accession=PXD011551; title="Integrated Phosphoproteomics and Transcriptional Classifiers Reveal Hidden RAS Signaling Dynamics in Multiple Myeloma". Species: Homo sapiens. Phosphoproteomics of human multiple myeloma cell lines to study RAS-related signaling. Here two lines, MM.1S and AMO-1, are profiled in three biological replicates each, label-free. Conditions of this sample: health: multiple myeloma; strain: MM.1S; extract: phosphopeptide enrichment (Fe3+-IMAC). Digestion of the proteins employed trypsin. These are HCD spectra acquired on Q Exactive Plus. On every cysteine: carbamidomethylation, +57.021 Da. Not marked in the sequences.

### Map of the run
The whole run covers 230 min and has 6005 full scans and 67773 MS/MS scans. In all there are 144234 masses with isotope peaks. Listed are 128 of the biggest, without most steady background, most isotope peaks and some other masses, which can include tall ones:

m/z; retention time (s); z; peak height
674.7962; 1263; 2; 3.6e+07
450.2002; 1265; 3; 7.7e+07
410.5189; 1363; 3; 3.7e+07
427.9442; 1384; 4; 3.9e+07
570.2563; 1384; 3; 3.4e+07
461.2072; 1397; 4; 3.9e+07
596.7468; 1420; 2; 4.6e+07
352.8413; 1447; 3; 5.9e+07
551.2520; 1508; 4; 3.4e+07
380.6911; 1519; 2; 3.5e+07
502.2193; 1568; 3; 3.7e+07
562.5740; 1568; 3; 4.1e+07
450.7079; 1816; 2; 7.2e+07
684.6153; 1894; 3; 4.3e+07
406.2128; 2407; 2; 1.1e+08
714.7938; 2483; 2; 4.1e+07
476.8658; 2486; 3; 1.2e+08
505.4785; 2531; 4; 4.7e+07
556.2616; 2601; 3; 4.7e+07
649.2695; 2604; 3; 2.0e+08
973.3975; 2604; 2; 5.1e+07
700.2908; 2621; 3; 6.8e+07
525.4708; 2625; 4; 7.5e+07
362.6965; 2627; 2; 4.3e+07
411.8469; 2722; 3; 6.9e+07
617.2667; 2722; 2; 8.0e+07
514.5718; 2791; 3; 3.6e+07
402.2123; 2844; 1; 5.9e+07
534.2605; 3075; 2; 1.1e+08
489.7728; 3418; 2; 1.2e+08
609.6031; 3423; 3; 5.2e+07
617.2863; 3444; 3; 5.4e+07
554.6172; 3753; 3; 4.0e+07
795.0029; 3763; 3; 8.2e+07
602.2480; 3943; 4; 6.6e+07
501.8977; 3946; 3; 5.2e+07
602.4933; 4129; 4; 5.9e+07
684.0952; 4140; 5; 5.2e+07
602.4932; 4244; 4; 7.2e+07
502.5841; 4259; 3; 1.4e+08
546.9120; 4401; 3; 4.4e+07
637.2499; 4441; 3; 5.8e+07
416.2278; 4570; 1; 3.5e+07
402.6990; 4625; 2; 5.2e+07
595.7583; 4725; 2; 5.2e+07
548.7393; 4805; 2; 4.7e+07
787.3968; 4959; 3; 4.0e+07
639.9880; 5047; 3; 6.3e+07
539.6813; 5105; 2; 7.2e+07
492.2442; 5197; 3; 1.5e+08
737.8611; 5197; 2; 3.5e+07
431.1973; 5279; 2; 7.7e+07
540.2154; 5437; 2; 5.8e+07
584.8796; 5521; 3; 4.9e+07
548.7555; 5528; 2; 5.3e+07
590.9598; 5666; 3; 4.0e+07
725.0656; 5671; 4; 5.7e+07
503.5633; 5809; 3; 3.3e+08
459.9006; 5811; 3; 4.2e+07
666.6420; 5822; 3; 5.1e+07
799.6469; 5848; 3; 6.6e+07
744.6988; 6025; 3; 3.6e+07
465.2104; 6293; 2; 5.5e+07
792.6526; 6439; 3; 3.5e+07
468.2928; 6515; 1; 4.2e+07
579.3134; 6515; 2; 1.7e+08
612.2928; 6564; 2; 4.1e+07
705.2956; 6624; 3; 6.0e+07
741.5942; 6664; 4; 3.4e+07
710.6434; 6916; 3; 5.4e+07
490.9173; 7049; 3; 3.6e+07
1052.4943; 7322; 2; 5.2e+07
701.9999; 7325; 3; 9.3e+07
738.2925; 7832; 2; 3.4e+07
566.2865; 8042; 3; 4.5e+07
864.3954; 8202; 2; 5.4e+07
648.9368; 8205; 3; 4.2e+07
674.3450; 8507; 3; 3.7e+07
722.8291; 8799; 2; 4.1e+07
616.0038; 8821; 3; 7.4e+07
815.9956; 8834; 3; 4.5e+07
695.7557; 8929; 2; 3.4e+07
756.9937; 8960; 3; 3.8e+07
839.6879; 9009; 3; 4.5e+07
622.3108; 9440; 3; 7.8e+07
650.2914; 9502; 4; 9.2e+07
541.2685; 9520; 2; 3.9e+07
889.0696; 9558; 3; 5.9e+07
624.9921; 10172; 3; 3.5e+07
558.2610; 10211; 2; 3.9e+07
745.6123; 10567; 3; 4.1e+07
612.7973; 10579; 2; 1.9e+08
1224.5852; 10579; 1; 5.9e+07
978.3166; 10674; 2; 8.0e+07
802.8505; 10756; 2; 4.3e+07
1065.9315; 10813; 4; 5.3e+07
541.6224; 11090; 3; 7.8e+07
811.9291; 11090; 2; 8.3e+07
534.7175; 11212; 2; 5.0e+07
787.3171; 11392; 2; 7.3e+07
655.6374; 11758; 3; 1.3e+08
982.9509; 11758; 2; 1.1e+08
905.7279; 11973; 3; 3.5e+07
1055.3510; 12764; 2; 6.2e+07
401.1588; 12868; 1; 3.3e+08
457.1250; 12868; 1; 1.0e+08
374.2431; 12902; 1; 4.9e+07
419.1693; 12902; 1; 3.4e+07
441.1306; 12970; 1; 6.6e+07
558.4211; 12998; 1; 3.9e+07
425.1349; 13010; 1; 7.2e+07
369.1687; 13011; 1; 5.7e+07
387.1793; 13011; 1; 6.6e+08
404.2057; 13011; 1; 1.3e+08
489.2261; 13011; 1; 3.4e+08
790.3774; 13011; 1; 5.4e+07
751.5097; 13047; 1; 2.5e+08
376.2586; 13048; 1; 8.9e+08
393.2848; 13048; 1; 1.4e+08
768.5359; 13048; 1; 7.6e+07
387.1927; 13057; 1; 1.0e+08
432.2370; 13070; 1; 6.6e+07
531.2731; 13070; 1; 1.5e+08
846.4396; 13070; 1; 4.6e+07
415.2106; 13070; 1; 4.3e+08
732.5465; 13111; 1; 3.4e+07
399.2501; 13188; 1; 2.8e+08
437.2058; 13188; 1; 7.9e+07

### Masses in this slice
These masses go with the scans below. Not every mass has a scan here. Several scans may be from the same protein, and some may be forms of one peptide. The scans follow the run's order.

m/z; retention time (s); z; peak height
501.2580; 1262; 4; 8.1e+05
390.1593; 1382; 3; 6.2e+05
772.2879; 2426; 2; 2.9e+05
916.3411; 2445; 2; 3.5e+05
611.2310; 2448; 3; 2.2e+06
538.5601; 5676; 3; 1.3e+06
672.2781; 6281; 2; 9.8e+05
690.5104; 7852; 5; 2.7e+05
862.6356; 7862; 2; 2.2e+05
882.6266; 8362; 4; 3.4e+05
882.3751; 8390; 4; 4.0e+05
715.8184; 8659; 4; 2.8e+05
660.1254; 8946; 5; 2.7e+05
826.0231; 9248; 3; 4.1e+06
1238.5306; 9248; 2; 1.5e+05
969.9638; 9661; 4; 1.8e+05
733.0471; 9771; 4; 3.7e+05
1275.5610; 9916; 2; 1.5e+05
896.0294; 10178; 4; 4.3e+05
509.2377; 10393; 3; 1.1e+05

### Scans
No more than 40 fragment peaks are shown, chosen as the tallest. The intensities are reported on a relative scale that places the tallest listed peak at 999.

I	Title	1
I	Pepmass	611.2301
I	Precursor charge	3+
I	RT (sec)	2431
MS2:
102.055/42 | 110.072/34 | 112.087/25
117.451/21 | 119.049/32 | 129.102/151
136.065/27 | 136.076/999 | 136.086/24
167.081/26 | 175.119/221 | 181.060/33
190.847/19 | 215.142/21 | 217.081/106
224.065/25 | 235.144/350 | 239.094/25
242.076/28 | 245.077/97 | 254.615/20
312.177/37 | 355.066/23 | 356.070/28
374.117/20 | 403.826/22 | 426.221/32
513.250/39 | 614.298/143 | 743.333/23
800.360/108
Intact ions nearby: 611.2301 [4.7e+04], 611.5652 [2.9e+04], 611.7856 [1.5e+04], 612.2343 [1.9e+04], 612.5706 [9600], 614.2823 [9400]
Fragment matches: immonium E 102.055, immonium H 110.072, immonium R-NH3 112.087, immonium Y 136.076, y1 175.119, internal DE-CO 217.081, a2 235.144, internal DE 245.077, y2 312.177, internal DEE 374.117, y3 426.221, y4 513.250, y5 614.298, y6 743.333, y7 800.360
Shortlist:
  YVDEENS(ph)DGETSNHR (prob. 90%)
  Y(ph)VDEENSDGETSNHR (prob. 10%)
From: Protein KRI1 homolog (KRI1, Q8N9T8)

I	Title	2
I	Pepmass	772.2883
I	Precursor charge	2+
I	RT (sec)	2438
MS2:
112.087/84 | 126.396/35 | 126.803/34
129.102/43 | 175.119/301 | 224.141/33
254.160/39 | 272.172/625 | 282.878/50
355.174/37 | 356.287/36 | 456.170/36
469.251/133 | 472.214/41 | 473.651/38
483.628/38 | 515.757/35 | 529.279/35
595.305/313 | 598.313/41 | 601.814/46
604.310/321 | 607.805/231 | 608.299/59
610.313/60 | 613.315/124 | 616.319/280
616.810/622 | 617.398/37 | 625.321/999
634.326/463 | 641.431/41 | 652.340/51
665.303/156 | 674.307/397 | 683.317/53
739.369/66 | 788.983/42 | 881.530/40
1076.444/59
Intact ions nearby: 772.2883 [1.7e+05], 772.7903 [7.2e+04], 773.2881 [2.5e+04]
Fragment matches: no ion series assigned
Shortlist: no reliable match

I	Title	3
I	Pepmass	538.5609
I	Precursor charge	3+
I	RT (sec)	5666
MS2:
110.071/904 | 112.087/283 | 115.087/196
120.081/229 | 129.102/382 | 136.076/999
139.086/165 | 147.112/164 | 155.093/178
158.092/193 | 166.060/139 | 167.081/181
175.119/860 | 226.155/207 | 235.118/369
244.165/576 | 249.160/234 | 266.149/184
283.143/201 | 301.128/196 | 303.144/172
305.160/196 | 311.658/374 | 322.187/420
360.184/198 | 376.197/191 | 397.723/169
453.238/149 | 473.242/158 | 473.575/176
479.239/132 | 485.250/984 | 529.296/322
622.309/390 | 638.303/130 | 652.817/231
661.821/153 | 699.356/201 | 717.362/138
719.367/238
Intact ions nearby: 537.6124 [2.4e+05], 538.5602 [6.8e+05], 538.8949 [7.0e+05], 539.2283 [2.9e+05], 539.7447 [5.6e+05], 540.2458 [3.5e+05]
Fragment matches: immonium H 110.071, immonium R-NH3 112.087, immonium F 120.081, immonium Y 136.076, y1-NH3 158.092, y1 175.119, internal PH 235.118, a2 249.160, internal HY 301.128, y4-NH3++ 303.144, y2-NH3 305.160, y4++ 311.658, y2 322.187, y5++ 360.184, y3 485.250, y4 622.309, y5 719.367
Shortlist:
  IYRS(ph)QS(ph)PHYFR (prob. 60%)
  IY(ph)RSQS(ph)PHYFR (prob. 30%)
  IY(ph)RS(ph)QSPHYFR (prob. 5%)
From: G patch domain-containing protein 8 (GPATCH8, Q9UKJ3)

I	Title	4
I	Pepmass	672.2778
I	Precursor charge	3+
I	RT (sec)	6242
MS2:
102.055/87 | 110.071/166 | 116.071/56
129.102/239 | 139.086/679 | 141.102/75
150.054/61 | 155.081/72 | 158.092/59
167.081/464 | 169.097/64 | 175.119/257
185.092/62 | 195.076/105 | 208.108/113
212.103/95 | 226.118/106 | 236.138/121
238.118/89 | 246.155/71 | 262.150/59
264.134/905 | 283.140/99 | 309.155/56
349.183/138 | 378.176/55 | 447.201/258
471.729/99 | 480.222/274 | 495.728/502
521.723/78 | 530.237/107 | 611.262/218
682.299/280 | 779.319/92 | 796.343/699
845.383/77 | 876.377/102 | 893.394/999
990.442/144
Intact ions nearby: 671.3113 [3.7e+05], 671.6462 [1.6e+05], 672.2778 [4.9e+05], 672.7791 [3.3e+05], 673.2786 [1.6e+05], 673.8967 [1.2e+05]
Fragment matches: immonium E 102.055, immonium H 110.071, y1-NH3 158.092, y1 175.119, b3++ 212.103, y2 246.155, b4 480.222, b8-NH3++ 521.723, b8++ 530.237
Shortlist:
  KLT(ph)GIT(ph)ERYDQS(ph)HAR (prob. 15%)
  KLT(ph)GIT(ph)ERY(ph)DQSHAR (prob. 10%)
  KLT(ph)GITERY(ph)DQS(ph)HAR (prob. 10%)
  anything else (prob. 65%)
From: Zinc finger protein 761 (ZNF761, Q86XN6), if the peptide is right

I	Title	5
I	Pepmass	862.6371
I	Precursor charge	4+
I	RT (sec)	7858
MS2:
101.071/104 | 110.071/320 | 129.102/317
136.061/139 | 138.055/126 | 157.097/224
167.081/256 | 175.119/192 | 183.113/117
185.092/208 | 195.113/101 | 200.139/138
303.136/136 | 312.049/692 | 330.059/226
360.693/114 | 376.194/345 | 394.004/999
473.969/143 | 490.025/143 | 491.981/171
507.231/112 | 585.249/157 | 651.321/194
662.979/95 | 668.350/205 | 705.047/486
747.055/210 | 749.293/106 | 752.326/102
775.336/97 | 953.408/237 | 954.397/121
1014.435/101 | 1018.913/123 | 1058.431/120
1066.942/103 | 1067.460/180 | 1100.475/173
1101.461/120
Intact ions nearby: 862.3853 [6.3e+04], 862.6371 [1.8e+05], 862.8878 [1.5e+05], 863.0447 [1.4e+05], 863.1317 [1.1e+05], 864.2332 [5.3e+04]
Fragment matches: a1 101.071, immonium H 110.071, y1 175.119, a2 200.139, y5++ 303.136, y3 376.194, b9-H2O++ 507.231, internal PPSSTD 585.249, b6-H3PO4 668.350, b6-NH3 749.293, y6 752.326, y8 953.408, b9-NH3 1014.435, y19-NH3++ 1058.431, y19++ 1066.942, y9 1100.475, y20-H2O++ 1101.461
Shortlist:
  QVQSRS(ph)PPAVPSPPSSTDHSSHFSNFNDNSR isolated at M+1 (prob. 55%)
  QVQS(ph)RSPPAVPSPPSSTDHSSHFSNFNDNSR isolated at M+1 (prob. 15%)
  QVQSRSPPAVPS(ph)PPSSTDHSSHFSNFNDNSR isolated at M+1 (prob. 15%)
  anything else (prob. 15%)
From: Probable helicase with zinc finger domain (HELZ, P42694)

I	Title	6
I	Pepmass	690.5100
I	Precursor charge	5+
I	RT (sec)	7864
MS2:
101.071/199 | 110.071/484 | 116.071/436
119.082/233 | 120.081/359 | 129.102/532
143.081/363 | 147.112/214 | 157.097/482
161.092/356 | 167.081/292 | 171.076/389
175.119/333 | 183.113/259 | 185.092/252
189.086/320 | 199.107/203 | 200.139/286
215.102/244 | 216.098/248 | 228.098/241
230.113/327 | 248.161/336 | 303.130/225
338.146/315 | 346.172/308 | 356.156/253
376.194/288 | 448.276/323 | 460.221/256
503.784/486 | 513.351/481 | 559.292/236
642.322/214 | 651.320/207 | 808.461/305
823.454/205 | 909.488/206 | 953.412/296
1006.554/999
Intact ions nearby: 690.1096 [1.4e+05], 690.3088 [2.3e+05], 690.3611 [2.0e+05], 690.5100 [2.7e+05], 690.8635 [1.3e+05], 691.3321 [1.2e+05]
Fragment matches: no ion series assigned
Shortlist: no peptide assigned

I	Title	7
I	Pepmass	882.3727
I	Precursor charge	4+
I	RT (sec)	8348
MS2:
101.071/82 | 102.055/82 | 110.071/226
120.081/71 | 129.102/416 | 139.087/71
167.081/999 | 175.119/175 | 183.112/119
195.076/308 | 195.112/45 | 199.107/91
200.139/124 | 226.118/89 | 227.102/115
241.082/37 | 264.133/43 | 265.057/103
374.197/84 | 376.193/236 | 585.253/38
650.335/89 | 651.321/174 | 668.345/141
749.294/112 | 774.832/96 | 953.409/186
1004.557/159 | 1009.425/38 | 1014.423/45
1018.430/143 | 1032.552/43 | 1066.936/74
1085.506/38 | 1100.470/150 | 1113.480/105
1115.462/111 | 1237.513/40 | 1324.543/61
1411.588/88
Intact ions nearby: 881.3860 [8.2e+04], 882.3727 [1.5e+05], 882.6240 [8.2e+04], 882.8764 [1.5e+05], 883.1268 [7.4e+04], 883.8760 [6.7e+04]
Fragment matches: a1 101.071, immonium H 110.071, immonium F 120.081, y1 175.119, a2 200.139, y3 376.193, internal PPSSTD 585.253, b6-H3PO4 668.345, b6-NH3 749.294, y13++ 774.832, y8 953.409, y18-H2O++ 1009.425, b9-NH3 1014.423, y18++ 1018.430, b10-H3PO4 1032.552, y19++ 1066.936, y9 1100.470, y10 1237.513, y11 1324.543, y12 1411.588
Shortlist:
  QVQSRS(ph)PPAVPS(ph)PPSSTDHSSHFSNFNDNSR (prob. 70%)
  QVQS(ph)RSPPAVPS(ph)PPSSTDHSSHFSNFNDNSR (prob. 20%)
  anything else (prob. 10%)
From: Probable helicase with zinc finger domain (HELZ, P42694)

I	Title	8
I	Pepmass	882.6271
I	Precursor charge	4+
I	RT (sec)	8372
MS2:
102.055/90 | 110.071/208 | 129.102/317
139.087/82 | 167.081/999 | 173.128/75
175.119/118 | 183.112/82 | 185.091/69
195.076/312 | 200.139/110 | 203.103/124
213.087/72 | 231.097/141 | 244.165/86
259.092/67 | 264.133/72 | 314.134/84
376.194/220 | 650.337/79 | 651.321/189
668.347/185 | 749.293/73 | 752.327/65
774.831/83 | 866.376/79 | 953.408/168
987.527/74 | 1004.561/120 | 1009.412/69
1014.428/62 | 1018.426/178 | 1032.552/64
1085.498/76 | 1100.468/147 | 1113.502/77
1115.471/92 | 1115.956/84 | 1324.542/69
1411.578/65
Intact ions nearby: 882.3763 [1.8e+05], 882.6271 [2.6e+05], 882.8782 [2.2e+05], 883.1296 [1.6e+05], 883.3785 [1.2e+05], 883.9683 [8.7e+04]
Fragment matches: immonium H 110.071, y1 175.119, a2 200.139, y3 376.194, b6-H3PO4 668.347, b6-NH3 749.293, y6 752.327, y13++ 774.831, y7 866.376, y8 953.408, y18-H2O++ 1009.412, b9-NH3 1014.428, y18++ 1018.426, b10-H3PO4 1032.552, y9 1100.468, b10-NH3 1113.502, y11 1324.542, y12 1411.578
Shortlist:
  QVQSRS(ph)PPAVPS(ph)PPSSTDHSSHFSNFNDNSR isolated at M+1 (prob. 65%)
  QVQS(ph)RSPPAVPS(ph)PPSSTDHSSHFSNFNDNSR isolated at M+1 (prob. 15%)
  anything else (prob. 20%)
From: Probable helicase with zinc finger domain (HELZ, P42694), if the peptide is right

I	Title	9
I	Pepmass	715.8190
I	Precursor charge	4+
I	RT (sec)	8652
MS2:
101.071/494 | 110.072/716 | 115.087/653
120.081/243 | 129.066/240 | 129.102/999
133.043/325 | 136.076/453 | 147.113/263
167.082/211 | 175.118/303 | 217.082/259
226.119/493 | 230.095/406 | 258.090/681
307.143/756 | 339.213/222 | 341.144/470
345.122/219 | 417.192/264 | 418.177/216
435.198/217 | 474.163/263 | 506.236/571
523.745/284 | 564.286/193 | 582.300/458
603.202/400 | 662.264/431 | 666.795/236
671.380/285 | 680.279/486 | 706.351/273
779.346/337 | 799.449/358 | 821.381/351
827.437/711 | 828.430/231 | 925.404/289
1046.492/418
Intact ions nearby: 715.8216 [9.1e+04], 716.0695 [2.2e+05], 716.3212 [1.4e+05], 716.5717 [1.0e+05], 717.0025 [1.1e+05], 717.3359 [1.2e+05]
Fragment matches: immonium Q 101.071, y1-H2O 129.102, immonium C(cam) 133.043, y1 147.113, y2 307.143, b3-H3PO4 339.213, internal PQD 341.144, internal PCS 345.122, y3-H2O 417.192, y3-NH3 418.177, y3 435.198, internal PCSE 474.163, y4 506.236, y9++ 523.745, internal PCSEE 603.202, b6-H2O 680.279, y6 706.351, b7-H2O 779.346, y7 821.381, b8-H3PO4 827.437, b8 925.404, y9 1046.492
Shortlist:
  RIS(ph)SSSVQPCSEEVSTPQDSLAQCK (prob. 50%)
  RISS(ph)SSVQPCSEEVSTPQDSLAQCK (prob. 20%)
  RISSS(ph)SVQPCSEEVSTPQDSLAQCK (prob. 10%)
  RISSSS(ph)VQPCSEEVSTPQDSLAQCK (prob. 10%)
From: Probable helicase with zinc finger domain (HELZ, P42694)

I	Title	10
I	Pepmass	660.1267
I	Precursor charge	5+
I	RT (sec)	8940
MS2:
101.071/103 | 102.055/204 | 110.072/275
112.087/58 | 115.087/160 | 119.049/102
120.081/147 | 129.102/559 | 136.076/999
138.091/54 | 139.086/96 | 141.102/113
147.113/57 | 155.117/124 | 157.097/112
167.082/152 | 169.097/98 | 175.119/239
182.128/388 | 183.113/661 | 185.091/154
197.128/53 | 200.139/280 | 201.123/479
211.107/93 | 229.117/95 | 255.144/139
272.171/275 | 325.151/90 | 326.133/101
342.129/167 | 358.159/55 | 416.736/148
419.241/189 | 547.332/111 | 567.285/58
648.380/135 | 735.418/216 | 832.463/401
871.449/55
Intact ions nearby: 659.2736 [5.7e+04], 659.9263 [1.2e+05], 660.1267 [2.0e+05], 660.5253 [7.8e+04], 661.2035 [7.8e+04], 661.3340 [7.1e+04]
Fragment matches: a1 101.071, immonium E 102.055, immonium R-NH3 112.087, immonium F 120.081, immonium Y 136.076, internal PS-CO 157.097, internal PS-H2O 167.082, y1 175.119, internal PS 185.091, a2 200.139, internal DL-CO 201.123, b2-NH3 211.107, internal DL 229.117, y2-NH3 255.144, y2 272.171, b3-H2O 325.151, b3-NH3 326.133, internal DLE 358.159, y7++ 416.736, y3 419.241, y4 547.332, internal PESRP 567.285, y5 648.380, y6 735.418, y7 832.463
Shortlist:
  QVDLESNPQNRS(ph)PESRPSVVYPSTKFPR isolated at M+2 (prob. 40%)
  QVDLES(ph)NPQNRSPESRPSVVYPSTKFPR isolated at M+2 (prob. 25%)
  QVDLESNPQNRSPES(ph)RPSVVYPSTKFPR isolated at M+2 (prob. 10%)
  QVDLESNPQNRSPESRPS(ph)VVYPSTKFPR isolated at M+2 (prob. 10%)
  anything else (prob. 15%)
From: Probable helicase with zinc finger domain (HELZ, P42694)

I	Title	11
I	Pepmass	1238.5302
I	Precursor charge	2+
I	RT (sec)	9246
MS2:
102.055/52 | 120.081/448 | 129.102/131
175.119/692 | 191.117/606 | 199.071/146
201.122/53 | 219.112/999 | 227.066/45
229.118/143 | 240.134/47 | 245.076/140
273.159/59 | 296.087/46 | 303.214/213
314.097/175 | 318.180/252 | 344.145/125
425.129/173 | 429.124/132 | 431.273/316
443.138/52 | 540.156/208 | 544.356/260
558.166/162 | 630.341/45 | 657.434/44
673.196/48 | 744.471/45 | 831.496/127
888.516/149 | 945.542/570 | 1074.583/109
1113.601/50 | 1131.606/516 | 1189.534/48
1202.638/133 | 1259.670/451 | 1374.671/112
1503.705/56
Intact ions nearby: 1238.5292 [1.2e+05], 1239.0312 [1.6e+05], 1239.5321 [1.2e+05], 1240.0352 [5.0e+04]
Fragment matches: immonium E 102.055, immonium F 120.081, y1 175.119, a2 191.117, internal SL 201.122, b2 219.112, internal ED-H2O 227.066, internal VE 229.118, internal ED 245.076, y2 303.214, b3 318.180, internal VED 344.145, y3 431.273, y4 544.356, y13++ 630.341, y5 657.434, y6 744.471, y7 831.496, y8 888.516, y9 945.542, y10 1074.583, y11-H2O 1113.601, y11 1131.606, prec-H3PO4++ 1189.534, y12 1202.638, y13 1259.670, y14 1374.671
Shortlist:
  AFVEDS(ph)EDEDGAGEGGSSLLQKR (prob. 99%)
From: Protein KRI1 homolog (KRI1, Q8N9T8)

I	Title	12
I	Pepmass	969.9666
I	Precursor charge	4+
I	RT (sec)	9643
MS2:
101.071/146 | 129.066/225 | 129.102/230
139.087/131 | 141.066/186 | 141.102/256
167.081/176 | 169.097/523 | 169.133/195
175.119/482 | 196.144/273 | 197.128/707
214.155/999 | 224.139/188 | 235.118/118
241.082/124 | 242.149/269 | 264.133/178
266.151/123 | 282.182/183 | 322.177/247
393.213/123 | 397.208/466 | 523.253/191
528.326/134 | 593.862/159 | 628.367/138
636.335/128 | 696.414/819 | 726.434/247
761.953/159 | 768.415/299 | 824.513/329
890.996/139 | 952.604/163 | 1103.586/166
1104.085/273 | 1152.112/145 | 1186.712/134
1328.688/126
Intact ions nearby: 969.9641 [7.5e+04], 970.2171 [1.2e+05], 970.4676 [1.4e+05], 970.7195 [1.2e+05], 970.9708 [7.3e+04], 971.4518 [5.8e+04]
Fragment matches: a1 101.071, internal PA-CO 141.102, internal PA 169.097, internal PV-CO 169.133, y1 175.119, internal PV 197.128, a2 214.155, b2-H2O 224.139, internal PH 235.118, b2 242.149, internal PPA 266.151, internal LPA 282.182, b3-NH3 322.177, b4-NH3 393.213, internal PALD 397.208, internal PPAQE 523.253, y4 528.326, y10++ 593.862, y11-H3PO4++ 628.367, y6 696.414, y13-H3PO4++ 726.434, y14-H3PO4++ 761.953, y7 824.513, y16-H3PO4++ 890.996, y8 952.604, y20-H3PO4++ 1103.586, y20-H3PO4++ iso1 1104.085, y21-H3PO4++ 1152.112, y10 1186.712
Shortlist:
  QLPALDGSLMGPES(ph)PPAQEEEAPVS(ph)PHKKPAPQKR (prob. 70%)
  QLPALDGS(ph)LMGPESPPAQEEEAPVS(ph)PHKKPAPQKR (prob. 20%)
From: Protein KRI1 homolog (KRI1, Q8N9T8)

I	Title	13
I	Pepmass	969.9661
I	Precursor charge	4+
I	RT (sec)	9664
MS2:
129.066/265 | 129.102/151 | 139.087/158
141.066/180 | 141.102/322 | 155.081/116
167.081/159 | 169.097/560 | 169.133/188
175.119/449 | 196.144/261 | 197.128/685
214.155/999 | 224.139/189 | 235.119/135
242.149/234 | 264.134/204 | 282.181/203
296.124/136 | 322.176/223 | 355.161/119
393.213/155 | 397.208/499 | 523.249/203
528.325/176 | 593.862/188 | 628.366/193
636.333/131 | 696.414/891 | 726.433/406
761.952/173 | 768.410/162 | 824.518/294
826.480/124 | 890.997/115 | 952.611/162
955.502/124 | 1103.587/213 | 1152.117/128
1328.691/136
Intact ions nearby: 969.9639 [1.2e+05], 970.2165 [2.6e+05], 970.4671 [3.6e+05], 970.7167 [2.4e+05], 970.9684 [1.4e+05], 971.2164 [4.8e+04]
Fragment matches: internal PA-CO 141.102, internal GP 155.081, internal PA 169.097, internal PV-CO 169.133, y1 175.119, internal PV 197.128, a2 214.155, b2-H2O 224.139, internal PH 235.119, b2 242.149, internal LPA 282.181, b3-NH3 322.176, b4-NH3 393.213, internal PALD 397.208, internal PPAQE 523.249, y4 528.325, y10++ 593.862, y11-H3PO4++ 628.366, y6 696.414, y13-H3PO4++ 726.433, y14-H3PO4++ 761.952, y7 824.518, y15-H3PO4++ 826.480, y16-H3PO4++ 890.997, y8 952.611, y20-H3PO4++ 1103.587, y21-H3PO4++ 1152.117
Shortlist:
  QLPALDGSLMGPES(ph)PPAQEEEAPVS(ph)PHKKPAPQKR (prob. 70%)
  QLPALDGS(ph)LMGPESPPAQEEEAPVS(ph)PHKKPAPQKR (prob. 20%)
From: Protein KRI1 homolog (KRI1, Q8N9T8)

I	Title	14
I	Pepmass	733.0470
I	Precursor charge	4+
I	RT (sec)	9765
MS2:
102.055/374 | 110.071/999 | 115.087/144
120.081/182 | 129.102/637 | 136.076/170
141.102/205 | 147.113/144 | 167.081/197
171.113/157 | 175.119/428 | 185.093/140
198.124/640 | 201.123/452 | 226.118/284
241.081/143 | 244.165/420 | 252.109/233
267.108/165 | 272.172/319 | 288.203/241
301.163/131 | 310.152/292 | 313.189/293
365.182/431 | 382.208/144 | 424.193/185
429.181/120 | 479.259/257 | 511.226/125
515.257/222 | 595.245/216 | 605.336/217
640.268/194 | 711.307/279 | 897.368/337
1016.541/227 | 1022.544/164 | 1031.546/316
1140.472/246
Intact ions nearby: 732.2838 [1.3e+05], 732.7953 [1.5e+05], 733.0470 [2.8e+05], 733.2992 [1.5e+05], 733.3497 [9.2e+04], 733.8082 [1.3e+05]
Fragment matches: immonium E 102.055, immonium H 110.071, immonium F 120.081, y1-H2O 129.102, y1 147.113, y2 244.165, b3 310.152, y3-H3PO4 313.189, b4 424.193, b5 511.226, y5 595.245, b6 640.268, b7 711.307, b9 897.368
Shortlist:
  TAHNSEAADLEES(ph)FNEHELEPSS(ph)PK isolated at M+1 (prob. 75%)
  TAHNSEAADLEES(ph)FNEHELEPS(ph)SPK isolated at M+1 (prob. 10%)
  anything else (prob. 15%)
From: Isoform 2 of PHD finger protein 6 (PHF6, Q8IWS0-2)

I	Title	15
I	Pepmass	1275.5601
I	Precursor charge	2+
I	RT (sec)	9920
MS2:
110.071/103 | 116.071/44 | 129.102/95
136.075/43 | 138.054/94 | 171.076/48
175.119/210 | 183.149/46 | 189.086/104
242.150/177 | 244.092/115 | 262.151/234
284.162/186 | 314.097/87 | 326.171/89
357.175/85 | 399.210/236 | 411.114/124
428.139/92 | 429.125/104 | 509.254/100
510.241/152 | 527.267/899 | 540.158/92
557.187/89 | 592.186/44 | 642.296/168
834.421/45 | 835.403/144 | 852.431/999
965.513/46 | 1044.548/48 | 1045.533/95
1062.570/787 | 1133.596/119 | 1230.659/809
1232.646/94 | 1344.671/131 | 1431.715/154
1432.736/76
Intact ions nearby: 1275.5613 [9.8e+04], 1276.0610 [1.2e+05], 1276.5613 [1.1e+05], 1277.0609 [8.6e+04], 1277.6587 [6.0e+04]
Fragment matches: immonium H 110.071, immonium Y 136.075, b2-H2O 171.076, y1 175.119, b2 189.086, internal LQ 242.150, internal QD 244.092, y2 262.151, b3-H2O 284.162, internal PLD 326.171, internal LQD 357.175, y3 399.210, y4-H2O 509.254, y4-NH3 510.241, y4 527.267, y5 642.296, y7-H2O 834.421, y7-NH3 835.403, y7 852.431, y8 965.513, y9-H2O 1044.548, y9-NH3 1045.533, y9 1062.570, y10 1133.596, y11 1230.659
Shortlist:
  STLQDS(ph)DEYSNPAPLPLDQHSR (prob. 80%)
  STLQDSDEY(ph)SNPAPLPLDQHSR (prob. 5%)
  ST(ph)LQDSDEYSNPAPLPLDQHSR (prob. 5%)
From: Leupaxin (LPXN, O60711)

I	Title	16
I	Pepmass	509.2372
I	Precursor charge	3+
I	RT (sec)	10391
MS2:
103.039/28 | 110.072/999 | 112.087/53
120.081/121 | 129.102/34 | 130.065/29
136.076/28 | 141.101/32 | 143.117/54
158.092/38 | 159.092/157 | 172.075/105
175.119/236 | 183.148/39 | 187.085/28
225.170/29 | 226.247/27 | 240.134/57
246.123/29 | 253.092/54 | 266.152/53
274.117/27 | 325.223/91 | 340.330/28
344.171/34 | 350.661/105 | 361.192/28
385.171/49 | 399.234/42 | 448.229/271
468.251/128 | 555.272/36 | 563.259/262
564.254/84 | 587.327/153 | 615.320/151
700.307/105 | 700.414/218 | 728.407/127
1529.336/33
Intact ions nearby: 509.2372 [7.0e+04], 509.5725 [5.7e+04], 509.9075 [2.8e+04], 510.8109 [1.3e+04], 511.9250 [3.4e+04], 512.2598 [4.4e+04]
Fragment matches: immonium H 110.072, immonium R-NH3 112.087, immonium F 120.081, y1-NH3 158.092, immonium W 159.092, y1 175.119, internal SW-CO 246.123, internal HD 253.092, internal SW 274.117, y2-NH3 344.171, y5++ 350.661, y2 361.192, b3 399.234, y3 448.229, b4-H3PO4 468.251, y4 563.259, b5-H3PO4 615.320, y5 700.307, b6-H3PO4 728.407
Shortlist:
  RLES(ph)FLHDSWR (prob. 99%)
From: Ribosomal protein uL30-like (RPL7L1, Q6DKI1)

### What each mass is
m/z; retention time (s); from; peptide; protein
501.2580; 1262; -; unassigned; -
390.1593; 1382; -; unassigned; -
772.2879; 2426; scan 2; unassigned; -
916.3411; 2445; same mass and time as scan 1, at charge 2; YVDEENS(ph)DGETSNHR (site uncertain); KRI1
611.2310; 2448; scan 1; YVDEENS(ph)DGETSNHR (site uncertain); KRI1
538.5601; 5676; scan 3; IYRS(ph)QS(ph)PHYFR (site uncertain); GPATCH8
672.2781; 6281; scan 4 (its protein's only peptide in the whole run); KLT(ph)GIT(ph)ERYDQS(ph)HAR (only a guess); ZNF761, if the peptide is right (rests on one peptide)
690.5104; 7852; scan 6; unassigned; -
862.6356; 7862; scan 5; QVQSRS(ph)PPAVPSPPSSTDHSSHFSNFNDNSR isolated at M+1 (site uncertain); HELZ
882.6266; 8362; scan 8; QVQSRS(ph)PPAVPS(ph)PPSSTDHSSHFSNFNDNSR isolated at M+1 (uncertain); HELZ, if the peptide is right
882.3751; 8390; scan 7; QVQSRS(ph)PPAVPS(ph)PPSSTDHSSHFSNFNDNSR (site uncertain); HELZ
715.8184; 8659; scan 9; RIS(ph)SSSVQPCSEEVSTPQDSLAQCK (site uncertain); HELZ
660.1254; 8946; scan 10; QVDLESNPQNRS(ph)PESRPSVVYPSTKFPR isolated at M+2 (site uncertain); HELZ
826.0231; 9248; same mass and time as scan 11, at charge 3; AFVEDS(ph)EDEDGAGEGGSSLLQKR; KRI1
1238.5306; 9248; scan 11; AFVEDS(ph)EDEDGAGEGGSSLLQKR; KRI1
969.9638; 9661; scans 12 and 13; QLPALDGSLMGPES(ph)PPAQEEEAPVS(ph)PHKKPAPQKR (site uncertain); KRI1
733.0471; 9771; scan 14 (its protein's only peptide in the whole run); TAHNSEAADLEES(ph)FNEHELEPSS(ph)PK isolated at M+1 (site uncertain); PHF6 (rests on one peptide)
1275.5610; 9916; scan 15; STLQDS(ph)DEYSNPAPLPLDQHSR (site uncertain); LPXN
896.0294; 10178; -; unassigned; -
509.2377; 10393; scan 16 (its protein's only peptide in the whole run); RLES(ph)FLHDSWR; RPL7L1 (rests on one peptide)

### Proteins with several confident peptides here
- Scans 1, 11, 12 and 13: 3 peptides of Protein KRI1 homolog (KRI1, Q8N9T8). These scans cover residues 130-144, 166-188 and 615-649 of its 703 residues.
- Scans 5, 7, 9 and 10: 3 peptides of Probable helicase with zinc finger domain (HELZ, P42694). These scans cover residues 1306-1333, 1609-1639 and 1761-1785 of its 1942 residues. Scan 8 may belong here too.